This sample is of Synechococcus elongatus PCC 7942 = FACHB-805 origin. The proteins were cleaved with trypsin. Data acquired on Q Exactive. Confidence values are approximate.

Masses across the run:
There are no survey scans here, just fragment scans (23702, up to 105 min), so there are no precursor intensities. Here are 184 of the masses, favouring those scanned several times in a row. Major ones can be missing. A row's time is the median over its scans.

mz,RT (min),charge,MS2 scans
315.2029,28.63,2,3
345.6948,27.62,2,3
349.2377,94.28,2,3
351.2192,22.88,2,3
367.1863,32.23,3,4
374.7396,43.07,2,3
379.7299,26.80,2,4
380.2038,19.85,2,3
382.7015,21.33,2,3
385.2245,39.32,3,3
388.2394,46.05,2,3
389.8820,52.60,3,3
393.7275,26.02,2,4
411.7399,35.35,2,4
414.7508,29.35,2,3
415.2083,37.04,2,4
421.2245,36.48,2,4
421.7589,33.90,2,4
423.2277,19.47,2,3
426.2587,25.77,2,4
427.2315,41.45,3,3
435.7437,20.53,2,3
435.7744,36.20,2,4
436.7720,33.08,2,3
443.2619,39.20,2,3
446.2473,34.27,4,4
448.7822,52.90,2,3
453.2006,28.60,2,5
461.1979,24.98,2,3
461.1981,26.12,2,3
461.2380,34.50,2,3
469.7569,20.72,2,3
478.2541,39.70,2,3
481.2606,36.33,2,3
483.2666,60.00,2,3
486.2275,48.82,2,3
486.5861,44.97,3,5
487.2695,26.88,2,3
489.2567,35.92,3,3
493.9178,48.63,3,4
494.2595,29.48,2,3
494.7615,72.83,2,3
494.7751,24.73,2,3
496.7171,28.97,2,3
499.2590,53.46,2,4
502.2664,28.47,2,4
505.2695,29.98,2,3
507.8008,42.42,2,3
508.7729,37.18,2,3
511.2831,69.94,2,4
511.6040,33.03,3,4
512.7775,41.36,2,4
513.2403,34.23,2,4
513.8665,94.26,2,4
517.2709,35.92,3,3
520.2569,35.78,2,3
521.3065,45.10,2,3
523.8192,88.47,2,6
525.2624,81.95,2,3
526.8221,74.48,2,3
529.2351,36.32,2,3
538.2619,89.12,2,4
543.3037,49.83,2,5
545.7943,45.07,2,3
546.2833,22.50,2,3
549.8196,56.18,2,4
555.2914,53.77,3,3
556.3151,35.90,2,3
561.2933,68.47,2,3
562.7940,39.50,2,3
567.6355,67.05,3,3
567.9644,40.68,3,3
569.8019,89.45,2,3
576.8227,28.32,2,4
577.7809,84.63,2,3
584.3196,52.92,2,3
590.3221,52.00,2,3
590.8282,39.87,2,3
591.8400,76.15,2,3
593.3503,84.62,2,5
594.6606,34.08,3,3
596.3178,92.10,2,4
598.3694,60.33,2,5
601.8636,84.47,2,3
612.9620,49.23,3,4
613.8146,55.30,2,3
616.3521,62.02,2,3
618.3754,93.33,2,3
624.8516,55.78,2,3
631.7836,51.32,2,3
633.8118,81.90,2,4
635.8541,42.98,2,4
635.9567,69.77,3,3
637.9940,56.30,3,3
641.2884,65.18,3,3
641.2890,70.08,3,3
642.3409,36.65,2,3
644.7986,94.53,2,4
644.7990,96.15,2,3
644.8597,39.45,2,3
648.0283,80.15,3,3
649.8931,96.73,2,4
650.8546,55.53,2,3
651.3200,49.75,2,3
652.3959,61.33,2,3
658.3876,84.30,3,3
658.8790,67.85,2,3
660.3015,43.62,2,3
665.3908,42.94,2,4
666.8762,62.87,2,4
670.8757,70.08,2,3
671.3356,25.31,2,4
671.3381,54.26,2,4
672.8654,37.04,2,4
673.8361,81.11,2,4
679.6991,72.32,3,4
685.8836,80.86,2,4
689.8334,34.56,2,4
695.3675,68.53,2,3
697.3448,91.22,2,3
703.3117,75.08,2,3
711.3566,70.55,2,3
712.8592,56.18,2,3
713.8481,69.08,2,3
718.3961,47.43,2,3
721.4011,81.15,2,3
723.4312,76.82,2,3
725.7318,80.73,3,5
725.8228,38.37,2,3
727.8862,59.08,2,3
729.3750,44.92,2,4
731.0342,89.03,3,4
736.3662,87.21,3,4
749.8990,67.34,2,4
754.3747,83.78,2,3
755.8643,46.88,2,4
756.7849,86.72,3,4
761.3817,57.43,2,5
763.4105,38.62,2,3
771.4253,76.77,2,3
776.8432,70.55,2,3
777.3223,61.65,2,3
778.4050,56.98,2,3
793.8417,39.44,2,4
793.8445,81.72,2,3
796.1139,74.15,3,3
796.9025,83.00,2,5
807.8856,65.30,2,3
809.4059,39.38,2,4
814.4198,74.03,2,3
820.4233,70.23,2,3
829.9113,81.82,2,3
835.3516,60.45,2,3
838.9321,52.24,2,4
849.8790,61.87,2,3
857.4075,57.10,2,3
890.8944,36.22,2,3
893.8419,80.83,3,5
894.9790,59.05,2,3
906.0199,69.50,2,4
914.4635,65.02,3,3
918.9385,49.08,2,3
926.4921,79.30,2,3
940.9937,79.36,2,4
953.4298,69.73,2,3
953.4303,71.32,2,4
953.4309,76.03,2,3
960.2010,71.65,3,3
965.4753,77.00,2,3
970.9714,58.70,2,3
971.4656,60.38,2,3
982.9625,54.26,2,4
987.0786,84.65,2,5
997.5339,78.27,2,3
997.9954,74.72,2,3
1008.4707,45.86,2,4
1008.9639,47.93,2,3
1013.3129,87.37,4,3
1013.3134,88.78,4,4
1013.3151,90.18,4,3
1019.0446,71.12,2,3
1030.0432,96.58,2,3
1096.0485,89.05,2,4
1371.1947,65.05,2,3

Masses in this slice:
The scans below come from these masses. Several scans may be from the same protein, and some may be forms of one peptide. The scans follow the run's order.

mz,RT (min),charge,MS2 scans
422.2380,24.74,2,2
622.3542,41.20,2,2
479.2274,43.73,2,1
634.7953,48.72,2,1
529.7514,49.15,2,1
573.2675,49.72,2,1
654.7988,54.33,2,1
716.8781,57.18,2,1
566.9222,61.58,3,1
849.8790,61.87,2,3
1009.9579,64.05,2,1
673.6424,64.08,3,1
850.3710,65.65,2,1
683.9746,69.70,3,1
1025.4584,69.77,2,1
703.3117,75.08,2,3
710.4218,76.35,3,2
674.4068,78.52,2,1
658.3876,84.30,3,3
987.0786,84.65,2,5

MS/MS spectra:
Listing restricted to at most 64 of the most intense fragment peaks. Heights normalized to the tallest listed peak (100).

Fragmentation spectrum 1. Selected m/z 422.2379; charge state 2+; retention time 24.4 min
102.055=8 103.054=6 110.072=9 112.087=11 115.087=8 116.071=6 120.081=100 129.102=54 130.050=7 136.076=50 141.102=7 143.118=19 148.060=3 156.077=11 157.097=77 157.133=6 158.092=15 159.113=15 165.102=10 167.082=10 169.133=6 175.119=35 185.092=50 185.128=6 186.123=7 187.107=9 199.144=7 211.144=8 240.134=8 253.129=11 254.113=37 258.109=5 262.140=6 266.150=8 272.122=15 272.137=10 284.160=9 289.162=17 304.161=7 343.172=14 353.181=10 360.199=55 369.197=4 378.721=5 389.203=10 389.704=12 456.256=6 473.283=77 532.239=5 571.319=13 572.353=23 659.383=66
Peaks accounted for: y1 175.12, y3 289.16, y4 360.20, y5 473.28, y6 572.35, y7 659.38, y8²⁺ 378.72, b2 185.09, b3 272.12, y1-NH3 158.09, y3-NH3 272.14, y4-NH3 343.17, y5-NH3 456.26, b2-H2O 167.08, b3-H2O 254.11, b4-H2O 353.18, a2 157.10, int IA-CO 157.13, int SV-CO 159.11, int IA 185.13, int SV 187.11, int PSV-H2O 266.15, int PSV 284.16, imm R-NH3 112.09
Peptide: SPSVIAGGR
Assignment confidence: near certain, 99%
Also possible: nothing close
From: Photosystem II CP43 reaction center protein (psbC, P11004)

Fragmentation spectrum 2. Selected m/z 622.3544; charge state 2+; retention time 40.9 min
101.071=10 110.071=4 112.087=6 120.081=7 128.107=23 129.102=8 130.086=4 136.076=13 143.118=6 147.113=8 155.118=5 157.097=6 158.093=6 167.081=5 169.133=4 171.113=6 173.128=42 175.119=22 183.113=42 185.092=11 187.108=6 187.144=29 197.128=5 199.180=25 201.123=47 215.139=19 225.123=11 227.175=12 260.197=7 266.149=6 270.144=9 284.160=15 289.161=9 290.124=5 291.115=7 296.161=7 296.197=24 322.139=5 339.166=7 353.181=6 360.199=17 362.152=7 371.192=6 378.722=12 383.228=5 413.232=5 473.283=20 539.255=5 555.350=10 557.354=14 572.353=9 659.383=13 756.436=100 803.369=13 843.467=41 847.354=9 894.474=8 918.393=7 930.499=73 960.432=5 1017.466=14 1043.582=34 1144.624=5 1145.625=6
Compared with scan 1, this peptide measures about 400.23 Da heavier. Shared peaks include scan 1's y1, y3, y4, y5, y6, y7 and y8²⁺.
Peaks accounted for: y1 175.12, y3 289.16, y4 360.20, y5 473.28, y6 572.35, y7 659.38, y8 756.44, y8²⁺ 378.72, y9 843.47, y10 930.50, y11 1043.58, y12 1144.62, b2 201.12, y1-NH3 158.09, y9-H2O²⁺ 413.23, b2-H2O 183.11, b3-H2O 296.20, b4-H2O 383.23, a2 173.13, int SP-CO 157.10, int SP-H2O 167.08, int SP 185.09, int SV 187.11, int TL-CO 187.14, int TL-H2O 197.13, int TL 215.14, int PSV-H2O 266.15, int PSV 284.16, int SPSV 371.19, imm R-NH3 112.09, y12 iso1 1145.63
Peptide: VTLSSPSVIAGGR
Assignment confidence: near certain, 99%
Also possible: nothing close
From: Photosystem II CP43 reaction center protein (psbC, P11004)

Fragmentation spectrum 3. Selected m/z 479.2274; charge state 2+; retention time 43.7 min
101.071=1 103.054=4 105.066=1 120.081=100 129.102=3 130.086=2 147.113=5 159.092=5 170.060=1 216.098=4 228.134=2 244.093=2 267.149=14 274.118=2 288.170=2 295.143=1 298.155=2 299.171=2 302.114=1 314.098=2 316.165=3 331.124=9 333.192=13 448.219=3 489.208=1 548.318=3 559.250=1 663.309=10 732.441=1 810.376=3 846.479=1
Peaks accounted for: y1 147.11, y2 333.19, y3 448.22, y5 663.31, y6 810.38, b2 295.14, y1-H2O 129.10, y1-NH3 130.09, y2-NH3 316.17, y4-NH3 559.25, a2 267.15, int SQ 216.10, int QD 244.09, int DW-CO 274.12, int DW 302.11, int SQD 331.12, imm Q 101.07, imm F 120.08, imm W 159.09
Peptide: FFSQDWK
Assignment confidence: near certain, 99%
Also possible: nothing close
From: Photosystem II CP43 reaction center protein (psbC, P11004)

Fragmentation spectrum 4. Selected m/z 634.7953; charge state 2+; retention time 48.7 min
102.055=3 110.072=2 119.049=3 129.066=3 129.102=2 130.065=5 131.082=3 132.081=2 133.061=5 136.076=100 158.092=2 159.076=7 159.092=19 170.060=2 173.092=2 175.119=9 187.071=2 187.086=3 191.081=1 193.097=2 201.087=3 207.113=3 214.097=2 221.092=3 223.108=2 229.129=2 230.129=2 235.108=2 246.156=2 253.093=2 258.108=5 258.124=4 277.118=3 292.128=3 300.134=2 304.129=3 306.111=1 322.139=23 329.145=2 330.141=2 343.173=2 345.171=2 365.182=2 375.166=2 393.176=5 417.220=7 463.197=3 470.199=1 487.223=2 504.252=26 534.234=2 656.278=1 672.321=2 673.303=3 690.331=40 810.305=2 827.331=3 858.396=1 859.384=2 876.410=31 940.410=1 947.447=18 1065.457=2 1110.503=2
Peaks accounted for: y1 175.12, y2 246.16, y4 417.22, y5 504.25, y6 690.33, y7 876.41, y8 947.45, y9 1110.50, b2 159.08, b3 322.14, b4 393.18, y1-NH3 158.09, y2-NH3 229.13, y3-NH3 343.17, y5-NH3 487.22, y6-H2O 672.32, y6-NH3 673.30, y7-H2O 858.40, y7-NH3 859.38, b3-H2O 304.13, b4-H2O 375.17, a2 131.08, a4 365.18, int GY-CO 193.10, int YA-CO 207.11, int GY 221.09, int AW-CO 230.13, int YA 235.11, int AW 258.12, int GYA 292.13, int SGNA 330.14, imm Y 136.08, imm W 159.09
Peptide: TGYAWWSGNAR
Assignment confidence: near certain, 99%
Also possible: nothing close
From: Photosystem II CP43 reaction center protein (psbC, P11004)

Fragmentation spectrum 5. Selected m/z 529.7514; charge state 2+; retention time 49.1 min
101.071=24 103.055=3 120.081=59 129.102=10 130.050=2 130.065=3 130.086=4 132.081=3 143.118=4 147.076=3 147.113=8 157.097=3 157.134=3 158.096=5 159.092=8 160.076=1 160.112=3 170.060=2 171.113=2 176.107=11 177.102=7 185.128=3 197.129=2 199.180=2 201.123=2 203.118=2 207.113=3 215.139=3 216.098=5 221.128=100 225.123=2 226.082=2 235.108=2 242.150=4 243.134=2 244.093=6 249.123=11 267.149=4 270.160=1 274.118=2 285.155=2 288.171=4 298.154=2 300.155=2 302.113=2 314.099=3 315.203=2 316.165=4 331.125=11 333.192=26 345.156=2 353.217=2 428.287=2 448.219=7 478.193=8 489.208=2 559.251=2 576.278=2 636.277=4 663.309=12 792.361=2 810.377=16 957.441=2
Against scan 3, this peptide measures about 101.05 Da heavier. Shared peaks include scan 3's y1, y2, y3, y5 and y6.
Peaks accounted for: y1 147.11, y2 333.19, y3 448.22, y4 576.28, y5 663.31, y6 810.38, y7 957.44, b2 249.12, y1-H2O 129.10, y1-NH3 130.09, y2-NH3 316.17, y4-NH3 559.25, y6-H2O 792.36, a2 221.13, int FS-CO 207.11, int SQ 216.10, int FS 235.11, int QD 244.09, int DW-CO 274.12, int DW 302.11, int SQD 331.13, int FSQD 478.19, imm Q 101.07, imm F 120.08, imm W 159.09
Peptide: TFFSQDWK
Assignment confidence: near certain, 99%
Also possible: nothing close
From: Photosystem II CP43 reaction center protein (psbC, P11004)

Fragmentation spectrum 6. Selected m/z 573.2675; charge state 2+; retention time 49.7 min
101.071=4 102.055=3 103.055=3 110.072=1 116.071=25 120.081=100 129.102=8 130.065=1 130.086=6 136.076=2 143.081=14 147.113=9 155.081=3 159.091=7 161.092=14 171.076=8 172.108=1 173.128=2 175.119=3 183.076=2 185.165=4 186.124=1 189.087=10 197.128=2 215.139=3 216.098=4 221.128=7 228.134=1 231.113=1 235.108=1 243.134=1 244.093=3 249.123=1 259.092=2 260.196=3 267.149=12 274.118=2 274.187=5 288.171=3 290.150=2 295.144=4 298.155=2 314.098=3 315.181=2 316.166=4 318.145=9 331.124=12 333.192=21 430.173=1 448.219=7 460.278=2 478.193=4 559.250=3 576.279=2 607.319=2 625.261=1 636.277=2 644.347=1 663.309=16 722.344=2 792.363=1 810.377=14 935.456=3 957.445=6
Compared with scan 5, the neutral mass is about 87.03 Da heavier. Recurring here: that scan's y1, y2, y3, y4, y5, y6 and y7.
Peaks accounted for: y1 147.11, y2 333.19, y3 448.22, y4 576.28, y5 663.31, y6 810.38, y7 957.45, b2 189.09, y1-H2O 129.10, y1-NH3 130.09, y2-H2O 315.18, y2-NH3 316.17, y4-NH3 559.25, y6-H2O 792.36, b2-H2O 171.08, b3-H2O 318.15, a2 161.09, int SQ 216.10, int TF-CO 221.13, int TF-H2O 231.11, int FS 235.11, int QD 244.09, int TF 249.12, int FF-CO 267.15, int FF 295.14, int SQD 331.12, int QDW 430.17, int FSQD 478.19, imm Q 101.07, imm F 120.08, imm W 159.09
Peptide: STFFSQDWK
Assignment confidence: near certain, 99%
Also possible: nothing close
From: Photosystem II CP43 reaction center protein (psbC, P11004)

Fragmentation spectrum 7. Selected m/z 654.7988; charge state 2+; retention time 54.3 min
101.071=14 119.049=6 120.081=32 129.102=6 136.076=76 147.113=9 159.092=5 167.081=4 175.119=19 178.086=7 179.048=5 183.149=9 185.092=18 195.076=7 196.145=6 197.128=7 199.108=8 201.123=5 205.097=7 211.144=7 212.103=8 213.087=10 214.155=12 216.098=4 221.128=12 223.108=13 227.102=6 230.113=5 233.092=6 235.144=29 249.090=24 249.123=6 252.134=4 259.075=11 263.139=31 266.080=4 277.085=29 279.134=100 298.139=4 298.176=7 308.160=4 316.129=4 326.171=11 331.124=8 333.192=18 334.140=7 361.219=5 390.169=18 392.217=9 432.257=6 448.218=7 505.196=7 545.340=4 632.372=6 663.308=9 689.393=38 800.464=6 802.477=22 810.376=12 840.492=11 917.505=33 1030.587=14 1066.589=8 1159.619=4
Relative to scan 6, this peptide measures about 163.06 Da heavier. Shared peaks include that scan's y1, y2, y3, y5 and y6.
Peaks accounted for: y1 147.11, y2 333.19, y3 448.22, y5 663.31, y6 810.38, y1-H2O 129.10, b2-H2O 233.09, b3-H2O 334.14, a2 223.11, int SQD 331.12, imm Q 101.07, imm F 120.08, imm Y 136.08, imm W 159.09
Peptide: YSTFFSQDWK
Assignment confidence: very likely, 85%
Also possible: nothing close
From: Photosystem II CP43 reaction center protein (psbC, P11004)

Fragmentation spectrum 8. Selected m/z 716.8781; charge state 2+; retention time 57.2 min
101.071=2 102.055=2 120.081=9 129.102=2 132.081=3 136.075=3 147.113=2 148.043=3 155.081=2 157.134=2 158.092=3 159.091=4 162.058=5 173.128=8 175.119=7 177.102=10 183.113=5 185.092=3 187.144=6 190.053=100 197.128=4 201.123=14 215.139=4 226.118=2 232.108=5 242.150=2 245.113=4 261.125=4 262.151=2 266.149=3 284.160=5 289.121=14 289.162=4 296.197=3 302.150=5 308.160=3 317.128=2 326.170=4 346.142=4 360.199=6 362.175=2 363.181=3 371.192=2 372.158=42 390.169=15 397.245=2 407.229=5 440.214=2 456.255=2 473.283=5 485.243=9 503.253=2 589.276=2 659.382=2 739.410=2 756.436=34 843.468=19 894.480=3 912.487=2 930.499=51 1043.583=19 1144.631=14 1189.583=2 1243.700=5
Against scan 2, this peptide measures about 189.05 Da heavier. Recurring here: that scan's y4, y5, y7, y8, y9, y10, y11 and y12. Shifted by that mass: scan 2's b2 to 390.17 (b3 here).
Peaks accounted for: y1 175.12, y3 289.16, y4 360.20, y5 473.28, y7 659.38, y8 756.44, y9 843.47, y10 930.50, y11 1043.58, y12 1144.63, y13 1243.70, b1 190.05, b2 289.12, b3 390.17, b4 503.25, y1-NH3 158.09, y5-NH3 456.26, y8-NH3 739.41, y10-H2O 912.49, b3-CH4SO 326.17, b3-H2O 372.16, b4-H2O 485.24, a1 162.06, a2 261.13, a3 362.18, int VT-CO 173.13, int VT-H2O 183.11, int SP 185.09, int TL-CO 187.14, int TL-H2O 197.13, int VT 201.12, int TL 215.14, int IAG 242.15, int PSV-H2O 266.15, int PSV 284.16, int SPSV 371.19, int PSVI 397.25
Peptide: [Acetyl]-M[Oxidation]VTLSSPSVIAGGR
Assignment confidence: near certain, 99%
Also possible: nothing close
From: Photosystem II CP43 reaction center protein (psbC, P11004)

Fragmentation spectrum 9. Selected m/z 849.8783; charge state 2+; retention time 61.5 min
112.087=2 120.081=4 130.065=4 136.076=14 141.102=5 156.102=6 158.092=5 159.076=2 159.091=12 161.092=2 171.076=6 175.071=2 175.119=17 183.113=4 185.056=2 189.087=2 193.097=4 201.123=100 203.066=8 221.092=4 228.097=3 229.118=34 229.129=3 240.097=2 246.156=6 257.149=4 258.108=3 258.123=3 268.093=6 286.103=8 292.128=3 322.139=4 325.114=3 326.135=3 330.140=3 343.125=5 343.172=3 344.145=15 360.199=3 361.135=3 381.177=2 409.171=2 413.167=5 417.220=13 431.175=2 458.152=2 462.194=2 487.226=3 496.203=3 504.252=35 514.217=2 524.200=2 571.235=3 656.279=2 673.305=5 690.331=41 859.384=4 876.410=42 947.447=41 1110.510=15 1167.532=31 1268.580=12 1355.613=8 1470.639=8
Compared with scan 4, this peptide measures about 430.17 Da heavier. Recurring here: that scan's y1, y2, y4, y5, y6, y7, y8 and y9.
Peaks accounted for: y1 175.12, y2 246.16, y3 360.20, y4 417.22, y5 504.25, y6 690.33, y7 876.41, y8 947.45, y9 1110.51, y10 1167.53, y11 1268.58, y12 1355.61, y13 1470.64, b2 229.12, b3 344.15, b4 431.18, y1-NH3 158.09, y2-NH3 229.13, y3-NH3 343.17, y5-NH3 487.23, y6-NH3 673.31, y7-NH3 859.38, b3-H2O 326.14, b4-H2O 413.17, b5-H2O 514.22, b6-H2O 571.24, a2 201.12, int TG 159.08, int ST-CO 161.09, int ST-H2O 171.08, int DS-CO 175.07, int DS-H2O 185.06, int ST 189.09, int GY-CO 193.10, int DS 203.07, int GY 221.09, int AW 258.12, int GYA 292.13, int TGY 322.14, int SGNA 330.14, int DSTG 361.14, int STGY 409.17, imm R-NH3 112.09, imm Y 136.08, imm W 159.09
Peptide: DIDSTGYAWWSGNAR
Assignment confidence: near certain, 99%
Also possible: nothing close
From: Photosystem II CP43 reaction center protein (psbC, P11004)

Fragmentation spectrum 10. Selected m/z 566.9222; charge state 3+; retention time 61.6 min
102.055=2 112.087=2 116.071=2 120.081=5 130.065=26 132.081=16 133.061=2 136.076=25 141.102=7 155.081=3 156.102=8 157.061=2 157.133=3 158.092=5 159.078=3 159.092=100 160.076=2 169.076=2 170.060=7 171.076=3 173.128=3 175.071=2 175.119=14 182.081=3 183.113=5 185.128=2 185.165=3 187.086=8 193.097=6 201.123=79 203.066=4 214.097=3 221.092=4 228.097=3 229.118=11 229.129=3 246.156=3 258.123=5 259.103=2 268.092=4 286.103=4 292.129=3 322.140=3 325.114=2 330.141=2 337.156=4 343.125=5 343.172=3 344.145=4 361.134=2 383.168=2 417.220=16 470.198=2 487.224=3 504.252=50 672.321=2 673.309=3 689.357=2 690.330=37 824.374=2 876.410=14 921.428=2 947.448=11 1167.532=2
The same neutral mass as scan 9, at another charge and at about the same time. Recurring here: that scan's y1, y2, y4, y5, y6, y7, y8 and y10.
Peaks accounted for: y1 175.12, y2 246.16, y4 417.22, y5 504.25, y6 690.33, y7 876.41, y8 947.45, y10 1167.53, b2 229.12, b3 344.15, y1-NH3 158.09, y2-NH3 229.13, y3-NH3 343.17, y5-NH3 487.22, y6-H2O 672.32, y6-NH3 673.31, y6-NH3²⁺ 337.16, a2 201.12, int TG 159.08, int DS-CO 175.07, int GY-CO 193.10, int DS 203.07, int GY 221.09, int AW 258.12, int SGN 259.10, int GYA 292.13, int TGY 322.14, int SGNA 330.14, int DSTG 361.13, imm R-NH3 112.09, imm Y 136.08, imm W 159.09
Peptide: DIDSTGYAWWSGNAR
Assignment confidence: near certain, 99%
Also possible: nothing close
From: Photosystem II CP43 reaction center protein (psbC, P11004)

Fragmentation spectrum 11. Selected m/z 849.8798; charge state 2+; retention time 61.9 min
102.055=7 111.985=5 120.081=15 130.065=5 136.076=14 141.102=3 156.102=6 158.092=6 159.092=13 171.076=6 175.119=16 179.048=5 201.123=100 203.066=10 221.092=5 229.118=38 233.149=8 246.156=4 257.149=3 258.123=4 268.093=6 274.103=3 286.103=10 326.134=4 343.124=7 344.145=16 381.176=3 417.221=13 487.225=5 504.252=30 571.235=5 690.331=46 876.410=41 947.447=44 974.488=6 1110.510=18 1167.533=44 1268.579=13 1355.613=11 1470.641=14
Same neutral mass as scan 10, in a different charge state and at about the same time. Recurring here: scan 10's y1, y2, y4, y5, y6, y7, y8 and y10.
Peaks accounted for: y1 175.12, y2 246.16, y4 417.22, y5 504.25, y6 690.33, y7 876.41, y8 947.45, y9 1110.51, y10 1167.53, y11 1268.58, y12 1355.61, y13 1470.64, b2 229.12, b3 344.15, y1-NH3 158.09, y5-NH3 487.23, b3-H2O 326.13, b6-H2O 571.24, a2 201.12, int DS 203.07, int GY 221.09, int AW 258.12, imm Y 136.08, imm W 159.09
Peptide: DIDSTGYAWWSGNAR
Assignment confidence: near certain, 99%
Also possible: nothing close
From: Photosystem II CP43 reaction center protein (psbC, P11004)

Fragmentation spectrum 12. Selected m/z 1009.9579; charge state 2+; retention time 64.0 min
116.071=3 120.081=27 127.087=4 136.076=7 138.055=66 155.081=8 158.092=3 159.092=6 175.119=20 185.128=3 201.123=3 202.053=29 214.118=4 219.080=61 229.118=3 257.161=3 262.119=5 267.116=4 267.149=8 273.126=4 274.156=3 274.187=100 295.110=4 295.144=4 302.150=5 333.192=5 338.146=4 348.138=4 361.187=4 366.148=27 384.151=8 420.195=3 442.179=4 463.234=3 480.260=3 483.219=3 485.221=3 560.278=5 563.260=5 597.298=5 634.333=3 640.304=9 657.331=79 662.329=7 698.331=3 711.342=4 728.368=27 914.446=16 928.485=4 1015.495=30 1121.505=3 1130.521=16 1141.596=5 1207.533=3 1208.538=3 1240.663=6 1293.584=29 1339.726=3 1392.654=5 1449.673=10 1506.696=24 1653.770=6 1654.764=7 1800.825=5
Peaks accounted for: y1 175.12, y2 274.19, y6 560.28, y7 657.33, y8 728.37, y9 914.45, y10 1015.50, y11 1130.52, y12 1293.58, y13 1392.65, y14 1449.67, y15 1506.70, y16 1653.77, y17 1800.83, b2 219.08, b3 366.15, y1-NH3 158.09, y2-NH3 257.16, y7-NH3 640.30, y8-NH3 711.34, b2-CH4SO 155.08, b3-CH4SO 302.15, b3-H2O 348.14, b6-CH4SO 563.26, b7-CH4SO 662.33, int GGV 214.12, int FGG 262.12, int M[Oxidation]F-CO 267.12, int FF-CO 267.15, int M[Oxidation]F 295.11, int FF 295.14, int FGGV 361.19, int PGGGD 384.15, int M[Oxidation]FF 442.18, int PGGGDV 483.22, imm F 120.08, imm Y 136.08, imm W 159.09, y16 iso1 1654.76
Peptide: AM[Oxidation]FFGGVYDTWAPGGGDVR
Assignment confidence: near certain, 99%
Also possible: nothing close
From: Photosystem II CP43 reaction center protein (psbC, P11004)

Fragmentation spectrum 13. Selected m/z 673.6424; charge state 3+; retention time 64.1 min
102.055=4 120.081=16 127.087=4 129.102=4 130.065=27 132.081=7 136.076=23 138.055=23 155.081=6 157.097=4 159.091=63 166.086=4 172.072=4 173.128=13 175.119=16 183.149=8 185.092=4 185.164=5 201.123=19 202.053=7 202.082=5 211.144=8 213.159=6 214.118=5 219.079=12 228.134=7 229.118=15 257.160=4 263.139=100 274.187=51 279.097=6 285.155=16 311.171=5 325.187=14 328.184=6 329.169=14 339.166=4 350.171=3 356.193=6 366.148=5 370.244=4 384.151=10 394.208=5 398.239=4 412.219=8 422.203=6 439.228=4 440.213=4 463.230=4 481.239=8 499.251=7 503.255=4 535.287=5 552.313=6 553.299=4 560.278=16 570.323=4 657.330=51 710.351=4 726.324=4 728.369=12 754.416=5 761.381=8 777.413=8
Same neutral mass as scan 12, in a different charge state and at about the same time. Shared peaks include scan 12's b2, b3, y1, y2, y6, y7 and y8.
Peaks accounted for: y1 175.12, y2 274.19, y5 503.26, y6 560.28, y7 657.33, y7²⁺ 329.17, y8 728.37, b2 219.08, b3 366.15, b7 726.32, y2-NH3 257.16, y8-H2O 710.35, b2-CH4SO 155.08, int GV-CO 129.10, int GV 157.10, int GGG 172.07, int GGV 214.12, int VY 263.14, int YD 279.10, int PGGGD 384.15, imm F 120.08, imm Y 136.08, imm W 159.09
Peptide: AM[Oxidation]FFGGVYDTWAPGGGDVR
Assignment confidence: near certain, 99%
Also possible: nothing close
From: Photosystem II CP43 reaction center protein (psbC, P11004)

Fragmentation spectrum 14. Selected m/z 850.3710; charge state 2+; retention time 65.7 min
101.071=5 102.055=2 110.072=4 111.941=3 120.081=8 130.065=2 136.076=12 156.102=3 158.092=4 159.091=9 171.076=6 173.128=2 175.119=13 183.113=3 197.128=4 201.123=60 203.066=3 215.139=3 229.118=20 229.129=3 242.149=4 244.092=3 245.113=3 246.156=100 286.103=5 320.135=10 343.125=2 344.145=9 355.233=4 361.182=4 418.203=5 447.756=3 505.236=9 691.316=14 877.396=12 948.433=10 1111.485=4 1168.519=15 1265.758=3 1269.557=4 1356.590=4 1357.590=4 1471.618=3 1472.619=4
Relative to scan 11, the neutral mass is about 0.98 Da heavier. Shared peaks include scan 11's b2, b3, y1 and y2. Moved by the same mass: scan 11's y4 to 418.20, y5 to 505.24, y6 to 691.32, y7 to 877.40, y8 to 948.43.
Peaks accounted for: y1 175.12, y2 246.16, y3 361.18, y4 418.20, y5 505.24, y6 691.32, y7 877.40, y8 948.43, y9 1111.49, y10 1168.52, y11 1269.56, y12 1356.59, y13 1471.62, b2 229.12, b3 344.15, y1-NH3 158.09, y2-NH3 229.13, a2 201.12, int DS 203.07, int GN[Deamidated]A 244.09, imm Y 136.08, imm W 159.09, y12 iso1 1357.59, y13 iso1 1472.62
Peptide: DIDSTGYAWWSGN[Deamidated]AR
Assignment confidence: near certain, 99%
Also possible: nothing close
From: Photosystem II CP43 reaction center protein (psbC, P11004)

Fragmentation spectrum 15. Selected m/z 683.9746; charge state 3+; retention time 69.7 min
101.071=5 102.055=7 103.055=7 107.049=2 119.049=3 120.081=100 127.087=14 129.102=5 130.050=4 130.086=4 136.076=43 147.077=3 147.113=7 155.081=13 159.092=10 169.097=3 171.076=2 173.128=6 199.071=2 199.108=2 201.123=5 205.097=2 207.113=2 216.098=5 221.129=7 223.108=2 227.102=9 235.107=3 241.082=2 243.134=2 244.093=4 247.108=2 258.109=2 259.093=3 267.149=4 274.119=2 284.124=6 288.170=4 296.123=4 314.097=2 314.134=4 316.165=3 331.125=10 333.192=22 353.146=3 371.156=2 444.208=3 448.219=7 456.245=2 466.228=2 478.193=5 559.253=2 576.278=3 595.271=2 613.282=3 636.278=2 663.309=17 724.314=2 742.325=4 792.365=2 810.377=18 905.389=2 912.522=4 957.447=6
Relative to scan 7, the neutral mass is about 741.32 Da heavier. Shared peaks include that scan's y1, y2, y3, y5 and y6.
Peaks accounted for: y1 147.11, y2 333.19, y3 448.22, y4 576.28, y5 663.31, y6 810.38, y7 957.45, b2 155.08, b3 284.12, b4 371.16, b6 613.28, b7 742.33, b8 905.39, y1-H2O 129.10, y1-NH3 130.09, y2-NH3 316.17, y3-NH3²⁺ 216.10, y4-NH3 559.25, y6-H2O 792.37, b4-H2O 353.15, b5-H2O 466.23, b6-H2O 595.27, b7-H2O 724.31, a2 127.09, int SL-CO 173.13, int PE-CO 199.11, int SL 201.12, int FS-CO 207.11, int PE 227.10, int FS 235.11, int EE-H2O 241.08, int LE 243.13, int QD 244.09, int EE 259.09, int PES-H2O 296.12, int PES 314.13, int SQD 331.13, int FSQD 478.19, imm Q 101.07, imm E 102.06, imm F 120.08, imm Y 136.08, imm W 159.09
Peptide: GPESLEEYSTFFSQDWK
Assignment confidence: near certain, 99%
Also possible: nothing close
From: Photosystem II CP43 reaction center protein (psbC, P11004)

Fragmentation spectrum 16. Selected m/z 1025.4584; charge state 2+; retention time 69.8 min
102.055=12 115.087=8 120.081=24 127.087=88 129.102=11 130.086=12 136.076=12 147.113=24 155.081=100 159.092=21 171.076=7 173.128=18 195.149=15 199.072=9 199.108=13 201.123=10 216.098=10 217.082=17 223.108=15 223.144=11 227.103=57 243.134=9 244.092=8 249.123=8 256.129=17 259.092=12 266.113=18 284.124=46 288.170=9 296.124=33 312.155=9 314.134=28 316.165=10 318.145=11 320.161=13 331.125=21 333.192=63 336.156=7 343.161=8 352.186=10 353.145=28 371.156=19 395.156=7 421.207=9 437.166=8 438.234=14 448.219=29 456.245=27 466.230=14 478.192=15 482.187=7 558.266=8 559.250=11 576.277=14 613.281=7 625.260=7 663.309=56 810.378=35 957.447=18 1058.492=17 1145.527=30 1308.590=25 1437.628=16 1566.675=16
Same neutral mass as scan 15, at another charge and at about the same time. The peaks in common include that scan's b6, y1, y2, y3, y4, y5, y6 and y7.
Peaks accounted for: y1 147.11, y2 333.19, y3 448.22, y4 576.28, y5 663.31, y6 810.38, y7 957.45, y8 1058.49, y9 1145.53, y10 1308.59, y11 1437.63, y12 1566.68, b2 155.08, b3 284.12, b4 371.16, b6 613.28, y1-H2O 129.10, y1-NH3 130.09, y2-NH3 316.17, y4-H2O 558.27, y4-NH3 559.25, b3-H2O 266.11, b4-H2O 353.15, b5-H2O 466.23, a2 127.09, a3 256.13, a4 343.16, int SL-CO 173.13, int ES-H2O 199.07, int PE-CO 199.11, int SL 201.12, int SQ 216.10, int ES 217.08, int PE 227.10, int LE 243.13, int QD 244.09, int TF 249.12, int EE 259.09, int PES-H2O 296.12, int PES 314.13, int STF-H2O 318.15, int SQD 331.13, int STF 336.16, int FSQD 478.19, imm E 102.06, imm F 120.08, imm Y 136.08, imm W 159.09
Peptide: GPESLEEYSTFFSQDWK
Assignment confidence: near certain, 99%
Also possible: nothing close
From: Photosystem II CP43 reaction center protein (psbC, P11004)

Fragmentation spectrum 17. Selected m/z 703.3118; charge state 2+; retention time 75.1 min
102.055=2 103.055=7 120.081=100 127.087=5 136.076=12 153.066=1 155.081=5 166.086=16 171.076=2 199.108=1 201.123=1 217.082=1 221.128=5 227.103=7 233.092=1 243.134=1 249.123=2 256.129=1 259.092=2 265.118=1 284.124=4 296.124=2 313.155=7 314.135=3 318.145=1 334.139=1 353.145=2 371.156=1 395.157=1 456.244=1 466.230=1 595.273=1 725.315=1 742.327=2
Compared with scan 15, this peptide measures about 644.29 Da lighter. The peaks in common include that scan's b2, b3, b4 and b7. Moved by the same mass: scan 15's y6 to 166.09 (y1 here), y7 to 313.16 (y2 here).
Peaks accounted for: y1 166.09, y2 313.16, b2 155.08, b3 284.12, b4 371.16, b7 742.33, b4-H2O 353.15, b5-H2O 466.23, b6-H2O 595.27, a2 127.09, a3 256.13, int PE-CO 199.11, int SL 201.12, int ES 217.08, int TF-CO 221.13, int PE 227.10, int LE 243.13, int TF 249.12, int EE 259.09, int PES-H2O 296.12, int PES 314.14, imm E 102.06, imm F 120.08, imm Y 136.08
Peptide: GPESLEEYSTFF
Assignment confidence: near certain, 99%
Also possible: nothing close
From: Photosystem II CP43 reaction center protein (psbC, P11004)

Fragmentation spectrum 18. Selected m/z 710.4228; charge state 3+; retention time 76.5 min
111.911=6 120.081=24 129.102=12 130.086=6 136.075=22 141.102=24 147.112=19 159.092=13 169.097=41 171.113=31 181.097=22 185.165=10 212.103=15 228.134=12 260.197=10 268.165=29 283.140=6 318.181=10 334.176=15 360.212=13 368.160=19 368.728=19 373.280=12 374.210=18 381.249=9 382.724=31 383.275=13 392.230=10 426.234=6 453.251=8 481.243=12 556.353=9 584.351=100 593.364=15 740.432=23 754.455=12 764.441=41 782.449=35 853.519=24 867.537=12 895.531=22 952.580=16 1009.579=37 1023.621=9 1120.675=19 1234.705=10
Peaks accounted for: y1 147.11, y2 260.20, y3 373.28, y5 593.36, y6 740.43, y7 853.52, y8 952.58, y9 1023.62, y10 1120.68, y11 1234.71, b3 383.28, b5 584.35, b7 782.45, b8 895.53, b9 1009.58, y1-H2O 129.10, y1-NH3 130.09, b7-H2O 764.44, b7-H2O²⁺ 382.72, a5 556.35, a7 754.46, a8 867.54, int PA-CO 141.10, int PA 169.10, int AV 171.11, int NP 212.10, int LN 228.13, int PAV 268.17, int NPA 283.14, int IFG 318.18, int GYL 334.18, int FGY 368.16, int PAVI 381.25, int NPTL 426.23, int IFGY 481.24, imm F 120.08, imm Y 136.08
Peptide: RIISNPTLNPAVIFGYLLK
Assignment confidence: near certain, 99%
Also possible: nothing close
From: Photosystem II CP43 reaction center protein (psbC, P11004)

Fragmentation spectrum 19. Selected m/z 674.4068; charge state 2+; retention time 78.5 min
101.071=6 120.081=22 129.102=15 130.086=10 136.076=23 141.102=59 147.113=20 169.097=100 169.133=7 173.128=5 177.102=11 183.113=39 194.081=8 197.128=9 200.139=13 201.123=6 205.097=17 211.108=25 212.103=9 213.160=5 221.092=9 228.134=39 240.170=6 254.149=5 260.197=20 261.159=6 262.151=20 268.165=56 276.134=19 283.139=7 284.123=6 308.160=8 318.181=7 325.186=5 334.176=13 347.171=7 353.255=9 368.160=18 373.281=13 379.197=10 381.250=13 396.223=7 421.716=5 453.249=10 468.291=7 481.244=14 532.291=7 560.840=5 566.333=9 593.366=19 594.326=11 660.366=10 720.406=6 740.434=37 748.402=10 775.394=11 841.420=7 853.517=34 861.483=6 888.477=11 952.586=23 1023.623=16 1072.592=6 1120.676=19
Against scan 18, this peptide measures about 781.45 Da lighter. The peaks in common include that scan's y2, y3, y5, y6, y7, y8, y9 and y10. Shifted by that mass: that scan's b9 to 228.13 (b2 here).
Peaks accounted for: y1 147.11, y2 260.20, y3 373.28, y5 593.37, y6 740.43, y7 853.52, y8 952.59, y9 1023.62, y10 1120.68, y10²⁺ 560.84, b2 228.13, b3 325.19, b4 396.22, y1-H2O 129.10, y1-NH3 130.09, b2-NH3 211.11, b3-NH3 308.16, b4-NH3 379.20, a2 200.14, int PAV 268.17, int NPA 283.14, int IFG 318.18, int GYL 334.18, int FGY 368.16, int PAVI 381.25, int IFGY 481.24, imm F 120.08, imm Y 136.08
Peptide: LNPAVIFGYLLK
Assignment confidence: near certain, 99%
Also possible: nothing close
From: Photosystem II CP43 reaction center protein (psbC, P11004)

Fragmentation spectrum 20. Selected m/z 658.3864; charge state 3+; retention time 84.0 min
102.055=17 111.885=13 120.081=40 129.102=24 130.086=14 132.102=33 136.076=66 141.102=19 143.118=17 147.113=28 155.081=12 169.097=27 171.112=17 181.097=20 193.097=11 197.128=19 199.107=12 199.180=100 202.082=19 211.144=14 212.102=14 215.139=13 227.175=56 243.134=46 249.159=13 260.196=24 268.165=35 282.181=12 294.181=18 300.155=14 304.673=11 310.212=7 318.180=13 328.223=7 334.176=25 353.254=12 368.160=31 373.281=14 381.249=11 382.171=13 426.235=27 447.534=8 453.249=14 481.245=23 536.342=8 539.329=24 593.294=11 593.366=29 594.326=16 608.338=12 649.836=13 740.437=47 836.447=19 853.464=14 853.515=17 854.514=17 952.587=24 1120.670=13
Against scan 18, the neutral mass is about 156.11 Da lighter. Shared peaks include scan 18's y1, y2, y3, y5, y6, y7, y8 and y10.
Peaks accounted for: y1 147.11, y2 260.20, y3 373.28, y4 536.34, y5 593.37, y6 740.44, y7 853.52, y8 952.59, y10 1120.67, b2 227.18, y1-H2O 129.10, y1-NH3 130.09, b6-H2O 608.34, b8-NH3 836.45, a2 199.18, int PA-CO 141.10, int AV-CO 143.12, int PA 169.10, int AV 171.11, int PT-H2O 181.10, int TL-H2O 197.13, int PT 199.11, int SN 202.08, int NP 212.10, int TL 215.14, int PAV 268.17, int IFG 318.18, int GYL 334.18, int FGY 368.16, int PAVI 381.25, int NPTL 426.24, int IFGY 481.25, int PTLNPA 594.33, imm F 120.08, imm Y 136.08, y7 iso1 854.51
Peptide: IISNPTLNPAVIFGYLLK
Assignment confidence: near certain, 99%
Also possible: nothing close
From: Photosystem II CP43 reaction center protein (psbC, P11004)

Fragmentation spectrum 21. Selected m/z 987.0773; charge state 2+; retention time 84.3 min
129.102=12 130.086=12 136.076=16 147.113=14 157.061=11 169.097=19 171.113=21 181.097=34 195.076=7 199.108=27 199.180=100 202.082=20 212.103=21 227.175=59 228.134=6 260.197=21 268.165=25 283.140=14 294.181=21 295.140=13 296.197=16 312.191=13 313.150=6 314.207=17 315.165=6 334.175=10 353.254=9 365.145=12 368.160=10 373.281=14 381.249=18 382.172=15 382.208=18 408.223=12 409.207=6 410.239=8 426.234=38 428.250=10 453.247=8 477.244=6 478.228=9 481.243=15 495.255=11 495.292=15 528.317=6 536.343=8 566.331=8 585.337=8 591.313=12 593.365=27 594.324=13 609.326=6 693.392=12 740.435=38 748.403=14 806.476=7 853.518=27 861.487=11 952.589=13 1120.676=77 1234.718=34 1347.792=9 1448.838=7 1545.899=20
The same neutral mass as scan 20, in a different charge state and at about the same time. Shared peaks include scan 20's y2, y3, y4, y5, y6, y7, y8 and y10.
Peaks accounted for: y1 147.11, y2 260.20, y3 373.28, y4 536.34, y5 593.37, y6 740.44, y7 853.52, y8 952.59, y10 1120.68, y11 1234.72, y12 1347.79, y13 1448.84, y14 1545.90, b2 227.18, b3 314.21, b4 428.25, y1-H2O 129.10, y1-NH3 130.09, b3-H2O 296.20, b4-H2O 410.24, b6-NH3 609.33, a2 199.18, int PA 169.10, int AV 171.11, int PT-H2O 181.10, int PT 199.11, int SN 202.08, int NP 212.10, int LN 228.13, int PAV 268.17, int NPA 283.14, int PTL-H2O 294.18, int NPT-H2O 295.14, int PTL 312.19, int NPT 313.15, int ISN 315.17, int GYL 334.18, int FGY 368.16, int PAVI 381.25, int NPAV 382.21, int NPTL 426.23, int IFGY 481.24, int PAVIF 528.32, int PAVIFG 585.34, int PTLNPA 594.32, imm Y 136.08
Peptide: IISNPTLNPAVIFGYLLK
Assignment confidence: near certain, 99%
Also possible: nothing close
From: Photosystem II CP43 reaction center protein (psbC, P11004)

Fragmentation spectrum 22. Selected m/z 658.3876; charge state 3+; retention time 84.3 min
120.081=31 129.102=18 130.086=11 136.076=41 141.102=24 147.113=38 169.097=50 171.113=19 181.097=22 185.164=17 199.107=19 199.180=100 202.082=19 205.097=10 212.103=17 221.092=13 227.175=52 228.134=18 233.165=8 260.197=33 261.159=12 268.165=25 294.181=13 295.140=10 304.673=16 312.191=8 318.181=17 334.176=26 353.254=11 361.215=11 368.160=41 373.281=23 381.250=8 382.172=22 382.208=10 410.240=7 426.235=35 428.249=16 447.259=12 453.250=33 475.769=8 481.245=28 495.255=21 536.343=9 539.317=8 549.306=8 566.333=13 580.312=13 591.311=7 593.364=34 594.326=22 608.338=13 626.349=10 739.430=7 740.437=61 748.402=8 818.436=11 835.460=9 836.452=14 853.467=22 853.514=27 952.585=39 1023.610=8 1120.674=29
Same neutral mass as scan 21, in a different charge state and at about the same time. Recurring here: scan 21's y2, y3, y4, y5, y6, y7, y8 and y10.
Peaks accounted for: y1 147.11, y2 260.20, y3 373.28, y4 536.34, y5 593.36, y6 740.44, y7 853.51, y8 952.59, y10 1120.67, b2 227.18, b4 428.25, b6 626.35, b7 739.43, y1-H2O 129.10, y1-NH3 130.09, b4-H2O 410.24, b6-H2O 608.34, b8-H2O 835.46, b8-NH3 836.45, a2 199.18, int PA-CO 141.10, int PA 169.10, int AV 171.11, int PT-H2O 181.10, int PT 199.11, int SN 202.08, int FG 205.10, int NP 212.10, int GY 221.09, int LN 228.13, int IF-CO 233.17, int IF 261.16, int PAV 268.17, int PTL-H2O 294.18, int PTL 312.19, int IFG 318.18, int GYL 334.18, int FGY 368.16, int PAVI 381.25, int NPAV 382.21, int NPTL 426.24, int GYLL 447.26, int IFGY 481.25, int PTLNPA 594.33, imm F 120.08, imm Y 136.08
Peptide: IISNPTLNPAVIFGYLLK
Assignment confidence: near certain, 99%
Also possible: nothing close
From: Photosystem II CP43 reaction center protein (psbC, P11004)

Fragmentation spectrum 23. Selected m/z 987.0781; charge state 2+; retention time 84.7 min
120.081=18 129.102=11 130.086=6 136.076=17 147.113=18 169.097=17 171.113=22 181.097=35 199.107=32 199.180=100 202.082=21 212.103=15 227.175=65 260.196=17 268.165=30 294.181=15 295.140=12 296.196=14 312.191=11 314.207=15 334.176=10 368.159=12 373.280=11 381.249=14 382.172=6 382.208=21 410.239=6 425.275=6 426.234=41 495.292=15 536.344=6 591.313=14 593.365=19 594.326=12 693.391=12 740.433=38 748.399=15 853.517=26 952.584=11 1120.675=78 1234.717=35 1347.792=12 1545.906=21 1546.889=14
Same neutral mass as scan 22, in a different charge state and at about the same time. Recurring here: that scan's y2, y3, y4, y5, y6, y7, y8 and y10.
Peaks accounted for: y1 147.11, y2 260.20, y3 373.28, y4 536.34, y5 593.37, y6 740.43, y7 853.52, y8 952.58, y10 1120.68, y11 1234.72, y12 1347.79, y14 1545.91, b2 227.18, b3 314.21, y1-H2O 129.10, y1-NH3 130.09, b3-H2O 296.20, b4-H2O 410.24, a2 199.18, int PA 169.10, int AV 171.11, int PT-H2O 181.10, int PT 199.11, int SN 202.08, int NP 212.10, int PAV 268.17, int PTL-H2O 294.18, int PTL 312.19, int GYL 334.18, int FGY 368.16, int PAVI 381.25, int NPAV 382.21, int NPTL 426.23, int PTLNPA 594.33, imm F 120.08, imm Y 136.08
Peptide: IISNPTLNPAVIFGYLLK
Assignment confidence: near certain, 99%
Also possible: nothing close
From: Photosystem II CP43 reaction center protein (psbC, P11004)

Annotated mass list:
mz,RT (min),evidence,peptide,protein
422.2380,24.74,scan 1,SPSVIAGGR,psbC
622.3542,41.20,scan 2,VTLSSPSVIAGGR,psbC
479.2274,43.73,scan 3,FFSQDWK,psbC
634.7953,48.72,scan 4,TGYAWWSGNAR,psbC
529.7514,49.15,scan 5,TFFSQDWK,psbC
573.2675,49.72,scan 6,STFFSQDWK,psbC
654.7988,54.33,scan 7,YSTFFSQDWK,psbC
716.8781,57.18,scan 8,[Acetyl]-M[Oxidation]VTLSSPSVIAGGR,psbC
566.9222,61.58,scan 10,DIDSTGYAWWSGNAR,psbC
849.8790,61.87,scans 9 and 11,DIDSTGYAWWSGNAR,psbC
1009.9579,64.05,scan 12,AM[Oxidation]FFGGVYDTWAPGGGDVR,psbC
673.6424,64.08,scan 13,AM[Oxidation]FFGGVYDTWAPGGGDVR,psbC
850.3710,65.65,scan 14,DIDSTGYAWWSGN[Deamidated]AR,psbC
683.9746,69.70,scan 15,GPESLEEYSTFFSQDWK,psbC
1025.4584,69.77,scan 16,GPESLEEYSTFFSQDWK,psbC
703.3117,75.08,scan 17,GPESLEEYSTFF,psbC
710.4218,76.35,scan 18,RIISNPTLNPAVIFGYLLK,psbC
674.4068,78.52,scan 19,LNPAVIFGYLLK,psbC
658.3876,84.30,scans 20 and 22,IISNPTLNPAVIFGYLLK,psbC
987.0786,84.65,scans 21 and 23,IISNPTLNPAVIFGYLLK,psbC

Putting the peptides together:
- Scans 1, 2, 3, 4, 5, 6, 7, 8, 9, 10, 11, 12, 13, 14, 15, 16, 17, 18, 19, 20, 21, 22 and 23: 15 peptides of Photosystem II CP43 reaction center protein (psbC, P11004). These scans cover residues 1-29, 124-140 and 167-203 of its 461 residues.